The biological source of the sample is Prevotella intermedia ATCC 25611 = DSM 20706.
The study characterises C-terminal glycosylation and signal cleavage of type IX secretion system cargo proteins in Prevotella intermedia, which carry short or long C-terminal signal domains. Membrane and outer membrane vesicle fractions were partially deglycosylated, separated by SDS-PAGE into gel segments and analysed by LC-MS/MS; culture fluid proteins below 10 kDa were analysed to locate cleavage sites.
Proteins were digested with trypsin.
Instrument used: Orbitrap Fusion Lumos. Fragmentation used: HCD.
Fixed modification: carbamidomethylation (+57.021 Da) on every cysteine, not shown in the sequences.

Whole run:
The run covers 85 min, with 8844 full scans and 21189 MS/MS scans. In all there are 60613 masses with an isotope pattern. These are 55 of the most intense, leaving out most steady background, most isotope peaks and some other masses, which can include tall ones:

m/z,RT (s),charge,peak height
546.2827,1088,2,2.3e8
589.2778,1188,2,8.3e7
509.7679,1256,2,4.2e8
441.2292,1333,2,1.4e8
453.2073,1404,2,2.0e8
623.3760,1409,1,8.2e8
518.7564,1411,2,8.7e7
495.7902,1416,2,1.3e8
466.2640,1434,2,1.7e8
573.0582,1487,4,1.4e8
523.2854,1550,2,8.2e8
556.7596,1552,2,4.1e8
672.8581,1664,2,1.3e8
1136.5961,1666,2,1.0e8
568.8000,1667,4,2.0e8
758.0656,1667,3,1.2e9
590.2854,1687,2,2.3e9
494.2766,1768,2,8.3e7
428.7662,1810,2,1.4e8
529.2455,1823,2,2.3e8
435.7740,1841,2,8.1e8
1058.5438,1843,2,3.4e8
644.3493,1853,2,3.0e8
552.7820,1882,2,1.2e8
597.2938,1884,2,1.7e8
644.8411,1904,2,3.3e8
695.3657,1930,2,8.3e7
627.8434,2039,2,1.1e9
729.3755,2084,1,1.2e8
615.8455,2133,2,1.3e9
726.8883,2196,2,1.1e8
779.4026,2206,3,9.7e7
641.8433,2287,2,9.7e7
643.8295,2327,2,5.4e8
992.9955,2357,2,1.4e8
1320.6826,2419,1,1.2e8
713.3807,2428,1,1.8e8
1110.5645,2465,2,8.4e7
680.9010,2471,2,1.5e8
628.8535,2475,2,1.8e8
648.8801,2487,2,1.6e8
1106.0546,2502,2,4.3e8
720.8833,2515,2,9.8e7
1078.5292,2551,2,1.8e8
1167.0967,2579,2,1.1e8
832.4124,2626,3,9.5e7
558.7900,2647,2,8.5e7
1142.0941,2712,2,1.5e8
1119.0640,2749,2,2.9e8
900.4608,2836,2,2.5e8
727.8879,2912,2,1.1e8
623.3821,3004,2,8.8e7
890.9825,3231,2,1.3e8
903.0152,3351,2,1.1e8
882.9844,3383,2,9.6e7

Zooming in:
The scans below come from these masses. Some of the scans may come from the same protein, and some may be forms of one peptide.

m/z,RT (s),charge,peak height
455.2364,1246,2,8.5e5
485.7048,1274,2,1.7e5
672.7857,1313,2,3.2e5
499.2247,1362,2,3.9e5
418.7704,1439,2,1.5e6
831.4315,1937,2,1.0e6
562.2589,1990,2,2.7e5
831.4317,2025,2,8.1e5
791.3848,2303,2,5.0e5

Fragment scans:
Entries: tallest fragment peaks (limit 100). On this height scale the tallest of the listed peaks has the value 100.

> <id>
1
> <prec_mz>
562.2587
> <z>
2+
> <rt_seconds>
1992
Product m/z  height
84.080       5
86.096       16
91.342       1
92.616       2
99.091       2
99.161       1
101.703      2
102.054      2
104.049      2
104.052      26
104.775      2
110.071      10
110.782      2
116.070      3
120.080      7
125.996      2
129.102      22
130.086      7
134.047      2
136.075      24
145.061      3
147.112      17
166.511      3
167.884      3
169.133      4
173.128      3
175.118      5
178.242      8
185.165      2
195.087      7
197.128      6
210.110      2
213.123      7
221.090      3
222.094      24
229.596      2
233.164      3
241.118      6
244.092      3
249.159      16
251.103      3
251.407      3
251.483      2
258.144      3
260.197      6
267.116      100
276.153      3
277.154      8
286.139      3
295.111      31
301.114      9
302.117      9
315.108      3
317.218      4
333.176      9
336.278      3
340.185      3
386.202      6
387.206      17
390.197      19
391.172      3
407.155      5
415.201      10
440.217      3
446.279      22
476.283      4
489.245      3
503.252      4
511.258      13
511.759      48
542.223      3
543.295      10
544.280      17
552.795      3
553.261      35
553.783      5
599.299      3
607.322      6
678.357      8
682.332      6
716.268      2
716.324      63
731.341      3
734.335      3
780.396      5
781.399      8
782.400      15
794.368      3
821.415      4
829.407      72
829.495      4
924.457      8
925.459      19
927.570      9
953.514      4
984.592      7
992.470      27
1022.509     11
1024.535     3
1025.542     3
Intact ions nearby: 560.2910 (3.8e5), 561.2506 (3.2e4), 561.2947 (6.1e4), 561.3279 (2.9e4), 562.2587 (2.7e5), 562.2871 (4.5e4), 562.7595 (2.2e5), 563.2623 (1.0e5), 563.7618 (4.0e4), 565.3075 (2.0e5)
Ions assigned:
m/z 147.112: y(1) +K
m/z 276.153: y(2) +E
m/z 333.176: y(3) +G
m/z 390.197: y(4) +G
m/z 553.261: y(5) +Y
m/z 716.324: y(6) +Y
m/z 829.407: y(7) +I
m/z 992.470: y(8) +Y
m/z 295.111: b(2) +MY
m/z 129.102: y(1)-H2O
m/z 130.086: y(1)-NH3
m/z 258.144: y(2)-H2O
m/z 267.116: a(2)
m/z 221.090: internal YG
m/z 244.092: internal GGE
m/z 249.159: internal YI-CO
m/z 277.154: internal YI
m/z 407.155: internal YGGE
m/z 440.217: internal YIY
m/z 84.080: K-NH3 immonium
m/z 86.096: L/I immonium
m/z 102.054: E immonium
m/z 104.052: M immonium
m/z 136.075: Y immonium
Rank 1: MYIYYGGEK (prob. 99%)
From: Secretion protein (CTM59_04535, A0A2M8TN62)

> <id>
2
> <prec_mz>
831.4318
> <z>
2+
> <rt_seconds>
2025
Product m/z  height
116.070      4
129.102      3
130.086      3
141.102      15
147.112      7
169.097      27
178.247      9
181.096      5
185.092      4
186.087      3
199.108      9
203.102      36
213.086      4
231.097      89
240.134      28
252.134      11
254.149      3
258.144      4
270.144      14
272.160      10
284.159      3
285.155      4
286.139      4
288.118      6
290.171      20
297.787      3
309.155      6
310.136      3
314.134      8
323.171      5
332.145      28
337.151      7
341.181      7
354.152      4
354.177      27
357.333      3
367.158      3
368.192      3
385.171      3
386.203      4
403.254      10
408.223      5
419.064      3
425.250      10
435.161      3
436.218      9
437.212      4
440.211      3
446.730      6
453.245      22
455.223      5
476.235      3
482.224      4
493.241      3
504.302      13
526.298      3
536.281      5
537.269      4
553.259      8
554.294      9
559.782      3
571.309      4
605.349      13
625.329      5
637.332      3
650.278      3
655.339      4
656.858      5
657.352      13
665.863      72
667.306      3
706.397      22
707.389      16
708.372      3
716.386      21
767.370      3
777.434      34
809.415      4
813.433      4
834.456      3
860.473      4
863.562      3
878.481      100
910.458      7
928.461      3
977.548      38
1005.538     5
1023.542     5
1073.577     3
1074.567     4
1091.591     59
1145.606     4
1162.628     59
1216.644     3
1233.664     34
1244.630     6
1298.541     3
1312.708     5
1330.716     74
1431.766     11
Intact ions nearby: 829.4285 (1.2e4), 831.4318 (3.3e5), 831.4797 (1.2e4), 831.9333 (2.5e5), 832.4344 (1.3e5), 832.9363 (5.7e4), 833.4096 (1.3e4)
Ions assigned:
m/z 147.112: y(1) +K
m/z 290.171: y(2) +E(me)
m/z 403.254: y(3) +I
m/z 504.302: y(4) +T
m/z 605.349: y(5) +T
m/z 706.397: y(6) +T
m/z 777.434: y(7) +A
m/z 878.481: y(8) +T
m/z 977.548: y(9) +V
m/z 1091.591: y(10) +N
m/z 1162.628: y(11) +A
m/z 1233.664: y(12) +A
m/z 1330.716: y(13) +P
m/z 665.863: y(13) 2+
m/z 1431.766: y(14) +T
m/z 716.386: y(14) 2+
m/z 231.097: b(2) +TE
m/z 332.145: b(3) +T
m/z 129.102: y(1)-H2O
m/z 130.086: y(1)-NH3
m/z 272.160: y(2)-H2O
m/z 860.473: y(8)-H2O
m/z 1073.577: y(10)-H2O
m/z 1074.567: y(10)-NH3
m/z 1145.606: y(11)-NH3
m/z 1216.644: y(12)-NH3
m/z 1312.708: y(13)-H2O
m/z 656.858: y(13)-H2O 2+
m/z 657.352: y(13)-NH3 2+
m/z 213.086: b(2)-H2O
m/z 314.134: b(3)-H2O
m/z 482.224: b(5)-H2O
m/z 553.259: b(6)-H2O
m/z 667.306: b(7)-H2O
m/z 203.102: a(2)
m/z 141.102: internal PA-CO
m/z 169.097: internal PA
m/z 181.096: internal TP-H2O
m/z 186.087: internal AN
m/z 199.108: internal TP
m/z 240.134: internal PAA
m/z 252.134: internal TPA-H2O
m/z 270.144: internal TPA
m/z 285.155: internal ANV
m/z 341.181: internal TPAA
m/z 354.177: internal PAAN
m/z 386.203: internal ANVT
m/z 453.245: internal PAANV
m/z 554.294: internal PAANVT
Rank 1: TETPAANVTATTTIE(me)K (prob. 90%)
From: Secretion protein (CTM59_04535, A0A2M8TN62)

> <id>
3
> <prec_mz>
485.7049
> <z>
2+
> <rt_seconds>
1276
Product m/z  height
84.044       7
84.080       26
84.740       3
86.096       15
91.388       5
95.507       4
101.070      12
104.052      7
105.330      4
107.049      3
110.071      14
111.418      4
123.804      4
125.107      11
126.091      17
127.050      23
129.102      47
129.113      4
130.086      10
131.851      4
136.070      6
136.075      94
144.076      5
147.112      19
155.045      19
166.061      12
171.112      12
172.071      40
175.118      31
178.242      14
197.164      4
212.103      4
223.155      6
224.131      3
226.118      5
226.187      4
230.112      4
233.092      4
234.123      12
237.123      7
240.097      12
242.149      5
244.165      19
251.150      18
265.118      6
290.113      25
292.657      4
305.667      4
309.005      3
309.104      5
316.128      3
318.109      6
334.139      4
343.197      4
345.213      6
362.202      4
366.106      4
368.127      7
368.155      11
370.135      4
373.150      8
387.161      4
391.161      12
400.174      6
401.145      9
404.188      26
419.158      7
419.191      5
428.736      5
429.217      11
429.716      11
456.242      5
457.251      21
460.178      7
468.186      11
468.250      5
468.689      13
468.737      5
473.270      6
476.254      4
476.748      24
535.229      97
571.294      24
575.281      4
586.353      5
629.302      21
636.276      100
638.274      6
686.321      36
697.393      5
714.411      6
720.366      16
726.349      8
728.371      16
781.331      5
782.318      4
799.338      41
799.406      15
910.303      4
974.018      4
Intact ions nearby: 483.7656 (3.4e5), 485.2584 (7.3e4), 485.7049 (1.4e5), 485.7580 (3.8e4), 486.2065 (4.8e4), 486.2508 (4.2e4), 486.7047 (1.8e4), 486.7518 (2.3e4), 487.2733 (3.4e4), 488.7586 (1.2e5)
Ions assigned:
m/z 175.118: y(1) +R
m/z 404.188: y(3) +ND
m/z 535.229: y(4) +M
m/z 636.276: y(5) +T
m/z 799.338: y(6) +Y
m/z 400.174: y(6) 2+
m/z 172.071: b(2) +GN
m/z 387.161: y(3)-NH3
m/z 781.331: y(6)-H2O
m/z 782.318: y(6)-NH3
m/z 155.045: b(2)-NH3
m/z 318.109: b(3)-NH3
m/z 419.158: b(4)-NH3
m/z 144.076: a(2)
m/z 104.052: M immonium
m/z 129.113: R immonium
m/z 136.075: Y immonium
Rank 1: GNYTMNDR (prob. 99%)
From: Secretion protein (CTM59_04535, A0A2M8TN62)
Likely also present: QQQIQTPK (2+, m/z 485.77): y(1) 147.112, y(2) 244.165, y(3) 345.213, y(4) 473.270, y(5) 586.353, y(6) 714.411

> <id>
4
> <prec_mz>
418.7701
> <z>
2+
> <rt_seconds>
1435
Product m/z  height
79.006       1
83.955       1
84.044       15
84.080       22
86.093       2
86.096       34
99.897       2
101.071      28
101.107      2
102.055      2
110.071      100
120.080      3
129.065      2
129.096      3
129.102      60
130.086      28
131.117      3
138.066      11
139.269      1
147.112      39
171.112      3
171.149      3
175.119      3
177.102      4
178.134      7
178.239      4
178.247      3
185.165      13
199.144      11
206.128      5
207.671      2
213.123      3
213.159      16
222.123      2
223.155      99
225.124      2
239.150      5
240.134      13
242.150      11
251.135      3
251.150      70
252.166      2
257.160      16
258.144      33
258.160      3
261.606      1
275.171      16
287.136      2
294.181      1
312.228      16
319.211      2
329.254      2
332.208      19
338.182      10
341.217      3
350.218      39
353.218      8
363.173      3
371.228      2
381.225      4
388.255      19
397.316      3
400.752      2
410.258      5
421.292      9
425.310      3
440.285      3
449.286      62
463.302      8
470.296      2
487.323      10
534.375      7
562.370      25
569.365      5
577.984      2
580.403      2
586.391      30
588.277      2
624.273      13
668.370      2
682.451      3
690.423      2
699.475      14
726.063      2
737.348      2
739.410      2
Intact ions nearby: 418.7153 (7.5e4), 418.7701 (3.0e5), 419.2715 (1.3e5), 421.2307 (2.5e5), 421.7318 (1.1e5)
Ions assigned:
m/z 147.112: y(1) +K
m/z 275.171: y(2) +Q
m/z 388.255: y(3) +L
m/z 487.323: y(4) +V
m/z 586.391: y(5) +V
m/z 699.475: y(6) +I
m/z 251.150: b(2) +HI
m/z 350.218: b(3) +V
m/z 449.286: b(4) +V
m/z 562.370: b(5) +L
m/z 690.423: b(6) +Q
m/z 129.102: y(1)-H2O
m/z 130.086: y(1)-NH3
m/z 257.160: y(2)-H2O
m/z 258.144: y(2)-NH3
m/z 371.228: y(3)-NH3
m/z 470.296: y(4)-NH3
m/z 569.365: y(5)-NH3
m/z 682.451: y(6)-NH3
m/z 332.208: b(3)-H2O
m/z 223.155: a(2)
m/z 421.292: a(4)
m/z 534.375: a(5)
m/z 410.258: p-NH3 2+
m/z 171.149: internal VV-CO
m/z 185.165: internal IV-CO
m/z 199.144: internal VV
m/z 213.159: internal IV
m/z 242.150: internal LQ
m/z 312.228: internal IVV
m/z 341.217: internal VLQ
m/z 425.310: internal IVVL
m/z 440.285: internal VVLQ
m/z 84.044: Q-NH3 immonium
m/z 84.080: K-NH3 immonium
m/z 86.096: L/I immonium
m/z 101.071: Q immonium
m/z 101.107: K immonium
m/z 110.071: H immonium
Rank 1: HIVVLQK (prob. 99%)
From: Secretion protein (CTM59_04535, A0A2M8TN62)

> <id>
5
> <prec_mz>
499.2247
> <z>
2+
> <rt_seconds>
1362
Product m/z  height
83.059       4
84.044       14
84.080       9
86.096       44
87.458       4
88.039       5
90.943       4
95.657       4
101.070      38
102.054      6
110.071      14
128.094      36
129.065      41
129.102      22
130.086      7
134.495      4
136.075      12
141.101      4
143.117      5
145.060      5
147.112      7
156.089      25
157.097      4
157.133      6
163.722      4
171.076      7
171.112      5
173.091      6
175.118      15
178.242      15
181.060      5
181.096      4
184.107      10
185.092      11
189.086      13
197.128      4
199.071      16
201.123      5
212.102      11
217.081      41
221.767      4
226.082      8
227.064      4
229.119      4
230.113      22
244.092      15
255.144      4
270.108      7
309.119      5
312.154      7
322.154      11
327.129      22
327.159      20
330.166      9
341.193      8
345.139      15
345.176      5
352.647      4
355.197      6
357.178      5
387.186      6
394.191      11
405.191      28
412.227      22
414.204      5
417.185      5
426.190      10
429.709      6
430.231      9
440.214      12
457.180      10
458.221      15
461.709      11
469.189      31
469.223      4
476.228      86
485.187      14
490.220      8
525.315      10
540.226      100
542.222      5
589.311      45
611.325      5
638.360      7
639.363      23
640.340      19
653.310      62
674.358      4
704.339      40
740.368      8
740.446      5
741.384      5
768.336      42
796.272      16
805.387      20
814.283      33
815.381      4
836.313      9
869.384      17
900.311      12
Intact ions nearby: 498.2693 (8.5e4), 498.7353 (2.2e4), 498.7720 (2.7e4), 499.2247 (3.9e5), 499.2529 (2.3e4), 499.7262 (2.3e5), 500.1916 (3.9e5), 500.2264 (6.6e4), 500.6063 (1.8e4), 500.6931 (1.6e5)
Ions assigned:
m/z 175.118: y(1) +R
m/z 322.154: y(2) +M(ox)
m/z 469.189: y(3) +M(ox)
m/z 540.226: y(4) +A
m/z 653.310: y(5) +L
m/z 327.159: y(5) 2+
m/z 768.336: y(6) +D
m/z 869.384: y(7) +T
m/z 129.065: b(2) +GA
m/z 230.113: b(3) +T
m/z 345.139: b(4) +D
m/z 458.221: b(5) +L
m/z 405.191: y(3)-CH4SO
m/z 476.228: y(4)-CH4SO
m/z 589.311: y(5)-CH4SO
m/z 704.339: y(6)-CH4SO
m/z 805.387: y(7)-CH4SO
m/z 426.190: y(7)-H2O 2+
m/z 461.709: y(8)-H2O 2+
m/z 212.102: b(3)-H2O
m/z 327.129: b(4)-H2O
m/z 440.214: b(5)-H2O
m/z 101.070: a(2)
m/z 430.231: a(5)
m/z 490.220: p-H2O 2+
m/z 312.154: internal TDL-H2O
m/z 330.166: internal TDL
m/z 86.096: L/I immonium
m/z 88.039: D immonium
Rank 1: GATDLAM(ox)M(ox)R (prob. 99%)
From: Secretion protein (CTM59_04535, A0A2M8TN62)

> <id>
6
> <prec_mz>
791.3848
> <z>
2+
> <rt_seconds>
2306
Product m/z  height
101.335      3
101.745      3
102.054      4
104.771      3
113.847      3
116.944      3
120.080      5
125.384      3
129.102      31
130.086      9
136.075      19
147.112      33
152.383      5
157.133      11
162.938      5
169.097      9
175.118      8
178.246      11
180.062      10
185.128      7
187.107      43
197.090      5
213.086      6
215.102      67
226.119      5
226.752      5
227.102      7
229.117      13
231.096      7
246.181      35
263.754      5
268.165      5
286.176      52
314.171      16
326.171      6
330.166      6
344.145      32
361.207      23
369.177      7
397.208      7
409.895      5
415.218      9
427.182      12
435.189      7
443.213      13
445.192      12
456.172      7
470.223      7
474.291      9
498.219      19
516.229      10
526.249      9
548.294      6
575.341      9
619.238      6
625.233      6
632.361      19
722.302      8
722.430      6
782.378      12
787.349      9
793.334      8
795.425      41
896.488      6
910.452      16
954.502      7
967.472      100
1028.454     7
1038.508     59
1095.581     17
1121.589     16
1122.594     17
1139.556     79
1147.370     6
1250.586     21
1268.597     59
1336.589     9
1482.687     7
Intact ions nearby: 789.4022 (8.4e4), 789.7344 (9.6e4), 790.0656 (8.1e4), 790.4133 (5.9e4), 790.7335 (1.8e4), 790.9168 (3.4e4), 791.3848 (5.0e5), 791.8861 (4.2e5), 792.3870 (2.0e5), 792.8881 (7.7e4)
Ions assigned:
m/z 147.112: y(1) +K
m/z 246.181: y(2) +V
m/z 361.207: y(3) +D
m/z 474.291: y(4) +I
m/z 575.341: y(5) +T
m/z 632.361: y(6) +G
m/z 795.425: y(7) +Y
m/z 910.452: y(8) +D
m/z 967.472: y(9) +G
m/z 1038.508: y(10) +A
m/z 1139.556: y(11) +T
m/z 1268.597: y(12) +E
m/z 1482.687: y(14) +DV
m/z 215.102: b(2) +VD
m/z 314.171: b(3) +V
m/z 443.213: b(4) +E
m/z 787.349: b(8)
m/z 1336.589: b(13)
m/z 129.102: y(1)-H2O
m/z 130.086: y(1)-NH3
m/z 1250.586: y(12)-H2O
m/z 197.090: b(2)-H2O
m/z 526.249: b(5)-H2O
m/z 187.107: a(2)
m/z 286.176: a(3)
m/z 415.218: a(4)
m/z 782.378: p-H2O 2+
m/z 213.086: internal ET-H2O
m/z 229.117: internal VE
m/z 231.096: internal ET
m/z 330.166: internal VET
m/z 344.145: internal DVE
m/z 445.192: internal DVET
m/z 102.054: E immonium
m/z 136.075: Y immonium
Rank 1: VDVETAGDYGTIDVK (prob. 99%)
From: Secretion protein (CTM59_04535, A0A2M8TN62)

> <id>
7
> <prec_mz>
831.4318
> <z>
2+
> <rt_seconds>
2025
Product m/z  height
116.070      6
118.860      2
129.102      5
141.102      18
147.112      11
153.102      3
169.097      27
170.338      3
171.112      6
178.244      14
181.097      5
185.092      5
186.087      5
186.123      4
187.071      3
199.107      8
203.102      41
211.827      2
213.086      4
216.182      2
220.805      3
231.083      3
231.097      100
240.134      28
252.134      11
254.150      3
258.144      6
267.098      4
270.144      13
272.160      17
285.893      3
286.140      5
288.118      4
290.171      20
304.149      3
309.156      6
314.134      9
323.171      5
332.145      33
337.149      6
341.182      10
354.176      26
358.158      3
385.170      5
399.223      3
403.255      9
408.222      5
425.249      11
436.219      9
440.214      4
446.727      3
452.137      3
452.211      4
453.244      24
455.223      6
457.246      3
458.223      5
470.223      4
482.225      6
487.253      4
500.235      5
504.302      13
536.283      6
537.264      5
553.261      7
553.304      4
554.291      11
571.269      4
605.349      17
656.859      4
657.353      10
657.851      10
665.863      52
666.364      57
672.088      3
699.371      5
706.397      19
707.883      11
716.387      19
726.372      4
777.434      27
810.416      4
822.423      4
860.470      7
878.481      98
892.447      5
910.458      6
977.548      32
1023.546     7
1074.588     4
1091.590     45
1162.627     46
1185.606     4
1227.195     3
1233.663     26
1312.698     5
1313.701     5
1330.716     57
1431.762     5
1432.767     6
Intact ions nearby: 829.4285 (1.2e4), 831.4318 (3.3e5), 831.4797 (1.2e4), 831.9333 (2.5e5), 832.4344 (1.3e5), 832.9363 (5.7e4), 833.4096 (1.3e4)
The same precursor as scan 2 and at about the same time. Shared peaks include that scan's y(9), y(10), y(11), y(12), y(13), y(13) 2+, y(14) and y(14) 2+.
Ions assigned:
m/z 147.112: y(1) +K
m/z 290.171: y(2) +E(me)
m/z 403.255: y(3) +I
m/z 504.302: y(4) +T
m/z 605.349: y(5) +T
m/z 706.397: y(6) +T
m/z 777.434: y(7) +A
m/z 878.481: y(8) +T
m/z 977.548: y(9) +V
m/z 1091.590: y(10) +N
m/z 1162.627: y(11) +A
m/z 1233.663: y(12) +A
m/z 1330.716: y(13) +P
m/z 665.863: y(13) 2+
m/z 1431.762: y(14) +T
m/z 716.387: y(14) 2+
m/z 231.097: b(2) +TE
m/z 332.145: b(3) +T
m/z 500.235: b(5) +PA
m/z 571.269: b(6) +A
m/z 129.102: y(1)-H2O
m/z 272.160: y(2)-H2O
m/z 860.470: y(8)-H2O
m/z 1312.698: y(13)-H2O
m/z 1313.701: y(13)-NH3
m/z 656.859: y(13)-H2O 2+
m/z 657.353: y(13)-NH3 2+
m/z 213.086: b(2)-H2O
m/z 314.134: b(3)-H2O
m/z 482.225: b(5)-H2O
m/z 553.261: b(6)-H2O
m/z 203.102: a(2)
m/z 304.149: a(3)
m/z 822.423: p-H2O 2+
m/z 141.102: internal PA-CO
m/z 169.097: internal PA
m/z 171.112: internal TP-CO
m/z 181.097: internal TP-H2O
m/z 186.087: internal AN
m/z 199.107: internal TP
m/z 240.134: internal PAA
m/z 252.134: internal TPA-H2O
m/z 270.144: internal TPA
m/z 341.182: internal TPAA
m/z 354.176: internal PAAN
m/z 453.244: internal PAANV
m/z 554.291: internal PAANVT
m/z 657.851: y(13)-NH3 2+ isotope
m/z 666.364: y(13) 2+ isotope
m/z 1432.767: y(14) isotope
Rank 1: TETPAANVTATTTIE(me)K (prob. 90%)
From: Secretion protein (CTM59_04535, A0A2M8TN62)

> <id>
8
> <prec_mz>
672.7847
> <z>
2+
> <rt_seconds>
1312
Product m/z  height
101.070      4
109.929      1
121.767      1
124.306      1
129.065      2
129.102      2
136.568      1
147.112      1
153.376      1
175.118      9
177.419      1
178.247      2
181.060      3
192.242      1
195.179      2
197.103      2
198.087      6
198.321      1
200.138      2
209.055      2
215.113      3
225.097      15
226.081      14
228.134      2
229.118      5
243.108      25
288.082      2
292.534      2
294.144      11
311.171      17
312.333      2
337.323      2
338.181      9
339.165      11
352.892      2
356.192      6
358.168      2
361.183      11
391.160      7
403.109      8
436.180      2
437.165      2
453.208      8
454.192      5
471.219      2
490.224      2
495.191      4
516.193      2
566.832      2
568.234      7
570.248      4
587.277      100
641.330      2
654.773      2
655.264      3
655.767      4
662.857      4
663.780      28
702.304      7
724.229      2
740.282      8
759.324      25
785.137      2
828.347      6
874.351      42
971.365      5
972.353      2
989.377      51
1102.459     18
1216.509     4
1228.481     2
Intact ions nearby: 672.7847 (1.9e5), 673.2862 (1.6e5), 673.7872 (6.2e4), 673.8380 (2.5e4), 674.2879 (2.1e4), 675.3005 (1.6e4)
Ions assigned:
m/z 175.118: y(1) +R
m/z 361.183: y(3) +GE
m/z 490.224: y(4) +E
m/z 587.277: y(5) +P
m/z 702.304: y(6) +D
m/z 759.324: y(7) +G
m/z 874.351: y(8) +N(deam)
m/z 989.377: y(9) +D
m/z 495.191: y(9) 2+
m/z 1102.459: y(10) +I
m/z 1216.509: y(11) +N
m/z 243.108: b(2) +QN
m/z 356.192: b(3) +I
m/z 471.219: b(4) +D
m/z 570.248: y(5)-NH3
m/z 971.365: y(9)-H2O
m/z 972.353: y(9)-NH3
m/z 225.097: b(2)-H2O
m/z 226.081: b(2)-NH3
m/z 338.181: b(3)-H2O
m/z 339.165: b(3)-NH3
m/z 453.208: b(4)-H2O
m/z 454.192: b(4)-NH3
m/z 568.234: b(5)-H2O
m/z 740.282: b(7)-H2O
m/z 101.070: a(1)
m/z 215.113: a(2)
m/z 663.780: p-H2O 2+
m/z 200.138: internal NI-CO
m/z 228.134: internal NI
m/z 229.118: internal ID
m/z 288.082: internal DN(deam)G
m/z 403.109: internal DN(deam)GD
Rank 1: QNIDN(deam)GDPEGER (prob. 99%)
From: Secretion protein (CTM59_04535, A0A2M8TN62)

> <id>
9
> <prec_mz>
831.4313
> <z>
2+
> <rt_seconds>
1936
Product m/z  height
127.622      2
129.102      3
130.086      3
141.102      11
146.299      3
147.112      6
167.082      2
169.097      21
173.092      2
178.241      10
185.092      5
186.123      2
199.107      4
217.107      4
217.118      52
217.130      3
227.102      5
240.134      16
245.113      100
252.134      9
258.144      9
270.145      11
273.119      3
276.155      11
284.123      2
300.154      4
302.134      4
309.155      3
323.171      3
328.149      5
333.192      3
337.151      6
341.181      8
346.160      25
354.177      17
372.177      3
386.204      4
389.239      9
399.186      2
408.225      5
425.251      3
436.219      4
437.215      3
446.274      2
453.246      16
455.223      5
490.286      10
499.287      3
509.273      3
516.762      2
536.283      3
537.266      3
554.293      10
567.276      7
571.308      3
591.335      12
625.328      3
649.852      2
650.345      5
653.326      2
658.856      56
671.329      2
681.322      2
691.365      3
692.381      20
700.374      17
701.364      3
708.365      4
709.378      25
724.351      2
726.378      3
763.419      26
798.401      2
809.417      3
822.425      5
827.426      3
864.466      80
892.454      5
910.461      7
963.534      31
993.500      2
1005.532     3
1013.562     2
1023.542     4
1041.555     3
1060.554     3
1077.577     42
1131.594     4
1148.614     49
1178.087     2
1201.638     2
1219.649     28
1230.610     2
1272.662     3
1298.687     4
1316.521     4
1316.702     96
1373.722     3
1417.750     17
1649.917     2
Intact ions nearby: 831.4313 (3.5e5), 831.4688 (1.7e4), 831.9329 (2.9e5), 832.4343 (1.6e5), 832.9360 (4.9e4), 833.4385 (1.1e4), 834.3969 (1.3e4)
Ions assigned:
m/z 147.112: y(1) +K
m/z 276.155: y(2) +E
m/z 389.239: y(3) +I
m/z 490.286: y(4) +T
m/z 591.335: y(5) +T
m/z 692.381: y(6) +T
m/z 763.419: y(7) +A
m/z 864.466: y(8) +T
m/z 963.534: y(9) +V
m/z 1077.577: y(10) +N
m/z 1148.614: y(11) +A
m/z 1219.649: y(12) +A
m/z 1316.702: y(13) +P
m/z 658.856: y(13) 2+
m/z 1417.750: y(14) +T
m/z 709.378: y(14) 2+
m/z 245.113: b(2) +TE(me)
m/z 346.160: b(3) +T
m/z 798.401: b(8)
m/z 129.102: y(1)-H2O
m/z 130.086: y(1)-NH3
m/z 258.144: y(2)-H2O
m/z 1060.554: y(10)-NH3
m/z 1131.594: y(11)-NH3
m/z 1201.638: y(12)-H2O
m/z 1298.687: y(13)-H2O
m/z 649.852: y(13)-H2O 2+
m/z 650.345: y(13)-NH3 2+
m/z 700.374: y(14)-H2O 2+
m/z 227.102: b(2)-H2O
m/z 328.149: b(3)-H2O
m/z 567.276: b(6)-H2O
m/z 681.322: b(7)-H2O
m/z 217.118: a(2)
m/z 822.425: p-H2O 2+
m/z 141.102: internal PA-CO
m/z 169.097: internal PA
m/z 173.092: internal TA
m/z 199.107: internal TP
m/z 240.134: internal PAA
m/z 252.134: internal TPA-H2O
m/z 270.145: internal TPA
m/z 341.181: internal TPAA
m/z 354.177: internal PAAN
m/z 386.204: internal ANVT
m/z 453.246: internal PAANV
m/z 554.293: internal PAANVT
Rank 1: TE(me)TPAANVTATTTIEK (prob. 90%)
From: Secretion protein (CTM59_04535, A0A2M8TN62)

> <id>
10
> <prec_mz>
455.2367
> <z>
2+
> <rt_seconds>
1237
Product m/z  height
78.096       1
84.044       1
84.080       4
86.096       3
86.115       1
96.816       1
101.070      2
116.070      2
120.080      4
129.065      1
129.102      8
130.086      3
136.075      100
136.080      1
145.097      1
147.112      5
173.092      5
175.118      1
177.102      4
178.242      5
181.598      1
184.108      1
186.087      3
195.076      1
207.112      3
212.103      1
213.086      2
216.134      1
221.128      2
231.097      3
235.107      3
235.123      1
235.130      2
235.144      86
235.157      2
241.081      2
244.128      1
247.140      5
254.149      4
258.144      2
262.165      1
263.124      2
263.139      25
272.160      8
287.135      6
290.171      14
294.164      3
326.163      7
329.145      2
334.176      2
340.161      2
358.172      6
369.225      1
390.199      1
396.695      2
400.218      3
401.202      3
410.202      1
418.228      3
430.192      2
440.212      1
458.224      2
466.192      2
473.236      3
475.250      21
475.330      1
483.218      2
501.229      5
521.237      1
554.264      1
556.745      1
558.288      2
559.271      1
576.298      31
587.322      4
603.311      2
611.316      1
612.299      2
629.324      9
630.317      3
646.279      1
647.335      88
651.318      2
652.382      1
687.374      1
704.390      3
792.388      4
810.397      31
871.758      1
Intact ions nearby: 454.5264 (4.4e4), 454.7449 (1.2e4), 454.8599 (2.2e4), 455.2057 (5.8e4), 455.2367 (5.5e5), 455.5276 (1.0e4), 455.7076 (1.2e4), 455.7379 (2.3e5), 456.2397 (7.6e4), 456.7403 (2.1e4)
Ions assigned:
m/z 147.112: y(1) +K
m/z 290.171: y(2) +E(me)
m/z 418.228: y(3) +Q
m/z 475.250: y(4) +G
m/z 576.298: y(5) +T
m/z 647.335: y(6) +A
m/z 810.397: y(7) +Y
m/z 263.139: b(2) +VY
m/z 334.176: b(3) +A
m/z 129.102: y(1)-H2O
m/z 130.086: y(1)-NH3
m/z 272.160: y(2)-H2O
m/z 400.218: y(3)-H2O
m/z 401.202: y(3)-NH3
m/z 458.224: y(4)-NH3
m/z 558.288: y(5)-H2O
m/z 559.271: y(5)-NH3
m/z 629.324: y(6)-H2O
m/z 792.388: y(7)-H2O
m/z 396.695: y(7)-H2O 2+
m/z 235.144: a(2)
m/z 145.097: internal AT-CO
m/z 173.092: internal AT
m/z 186.087: internal GQ
m/z 207.112: internal YA-CO
m/z 235.107: internal YA
m/z 287.135: internal TGQ
m/z 329.145: internal GQE(me)
m/z 358.172: internal ATGQ
m/z 430.192: internal TGQE(me)
m/z 84.044: Q-NH3 immonium
m/z 84.080: K-NH3 immonium
m/z 101.070: Q immonium
m/z 136.075: Y immonium
Rank 1: VYATGQE(me)K (prob. 90%)
From: Secretion protein (CTM59_04535, A0A2M8TN62)

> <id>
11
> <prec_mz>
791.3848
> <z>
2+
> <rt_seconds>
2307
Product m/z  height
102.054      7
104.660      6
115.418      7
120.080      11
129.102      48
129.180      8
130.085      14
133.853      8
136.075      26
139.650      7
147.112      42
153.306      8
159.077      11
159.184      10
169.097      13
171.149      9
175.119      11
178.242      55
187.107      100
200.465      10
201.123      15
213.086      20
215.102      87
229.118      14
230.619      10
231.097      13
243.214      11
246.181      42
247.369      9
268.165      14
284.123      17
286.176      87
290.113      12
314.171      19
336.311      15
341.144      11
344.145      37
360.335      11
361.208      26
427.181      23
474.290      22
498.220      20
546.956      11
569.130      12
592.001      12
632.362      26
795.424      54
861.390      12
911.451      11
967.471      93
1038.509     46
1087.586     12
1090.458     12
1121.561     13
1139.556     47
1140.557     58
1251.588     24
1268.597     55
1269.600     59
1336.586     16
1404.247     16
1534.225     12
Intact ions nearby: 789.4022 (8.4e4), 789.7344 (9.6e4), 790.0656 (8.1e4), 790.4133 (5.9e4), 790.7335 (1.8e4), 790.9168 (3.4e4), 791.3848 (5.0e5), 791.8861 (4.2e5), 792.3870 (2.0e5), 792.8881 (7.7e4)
Same precursor as scan 6 and at about the same time. Shared peaks include that scan's y(3), y(4), y(6), y(7), y(9), y(10), y(11) and y(12).
Ions assigned:
m/z 147.112: y(1) +K
m/z 246.181: y(2) +V
m/z 361.208: y(3) +D
m/z 474.290: y(4) +I
m/z 632.362: y(6) +GT
m/z 795.424: y(7) +Y
m/z 967.471: y(9) +GD
m/z 1038.509: y(10) +A
m/z 1139.556: y(11) +T
m/z 1268.597: y(12) +E
m/z 215.102: b(2) +VD
m/z 314.171: b(3) +V
m/z 1336.586: b(13)
m/z 129.102: y(1)-H2O
m/z 130.085: y(1)-NH3
m/z 1090.458: b(11)-H2O
m/z 187.107: a(2)
m/z 286.176: a(3)
m/z 159.077: internal GT
m/z 201.123: internal VE-CO
m/z 213.086: internal ET-H2O
m/z 229.118: internal VE
m/z 231.097: internal ET
m/z 344.145: internal DVE
m/z 102.054: E immonium
m/z 136.075: Y immonium
m/z 1140.557: y(11) isotope
m/z 1269.600: y(12) isotope
Rank 1: VDVETAGDYGTIDVK (prob. 99%)
From: Secretion protein (CTM59_04535, A0A2M8TN62)

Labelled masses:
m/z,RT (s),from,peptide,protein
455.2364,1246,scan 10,VYATGQE(me)K,Secretion protein (A0A2M8TN62)
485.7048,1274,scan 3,GNYTMNDR,Secretion protein (A0A2M8TN62)
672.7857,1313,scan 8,QNIDN(deam)GDPEGER,Secretion protein (A0A2M8TN62)
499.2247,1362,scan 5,GATDLAM(ox)M(ox)R,Secretion protein (A0A2M8TN62)
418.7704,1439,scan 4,HIVVLQK,Secretion protein (A0A2M8TN62)
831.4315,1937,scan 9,TE(me)TPAANVTATTTIEK,Secretion protein (A0A2M8TN62)
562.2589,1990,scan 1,MYIYYGGEK,Secretion protein (A0A2M8TN62)
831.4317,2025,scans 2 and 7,TETPAANVTATTTIE(me)K,Secretion protein (A0A2M8TN62)
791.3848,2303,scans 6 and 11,VDVETAGDYGTIDVK,Secretion protein (A0A2M8TN62)

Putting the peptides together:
- Scans 1, 2, 3, 4, 5, 6, 7, 8, 9, 10 and 11: 8 peptides of Secretion protein (CTM59_04535, A0A2M8TN62). These scans cover residues 587-598, 602-608, 668-676, 746-769, 786-793, 813-820 and 854-869 of its 1891 residues.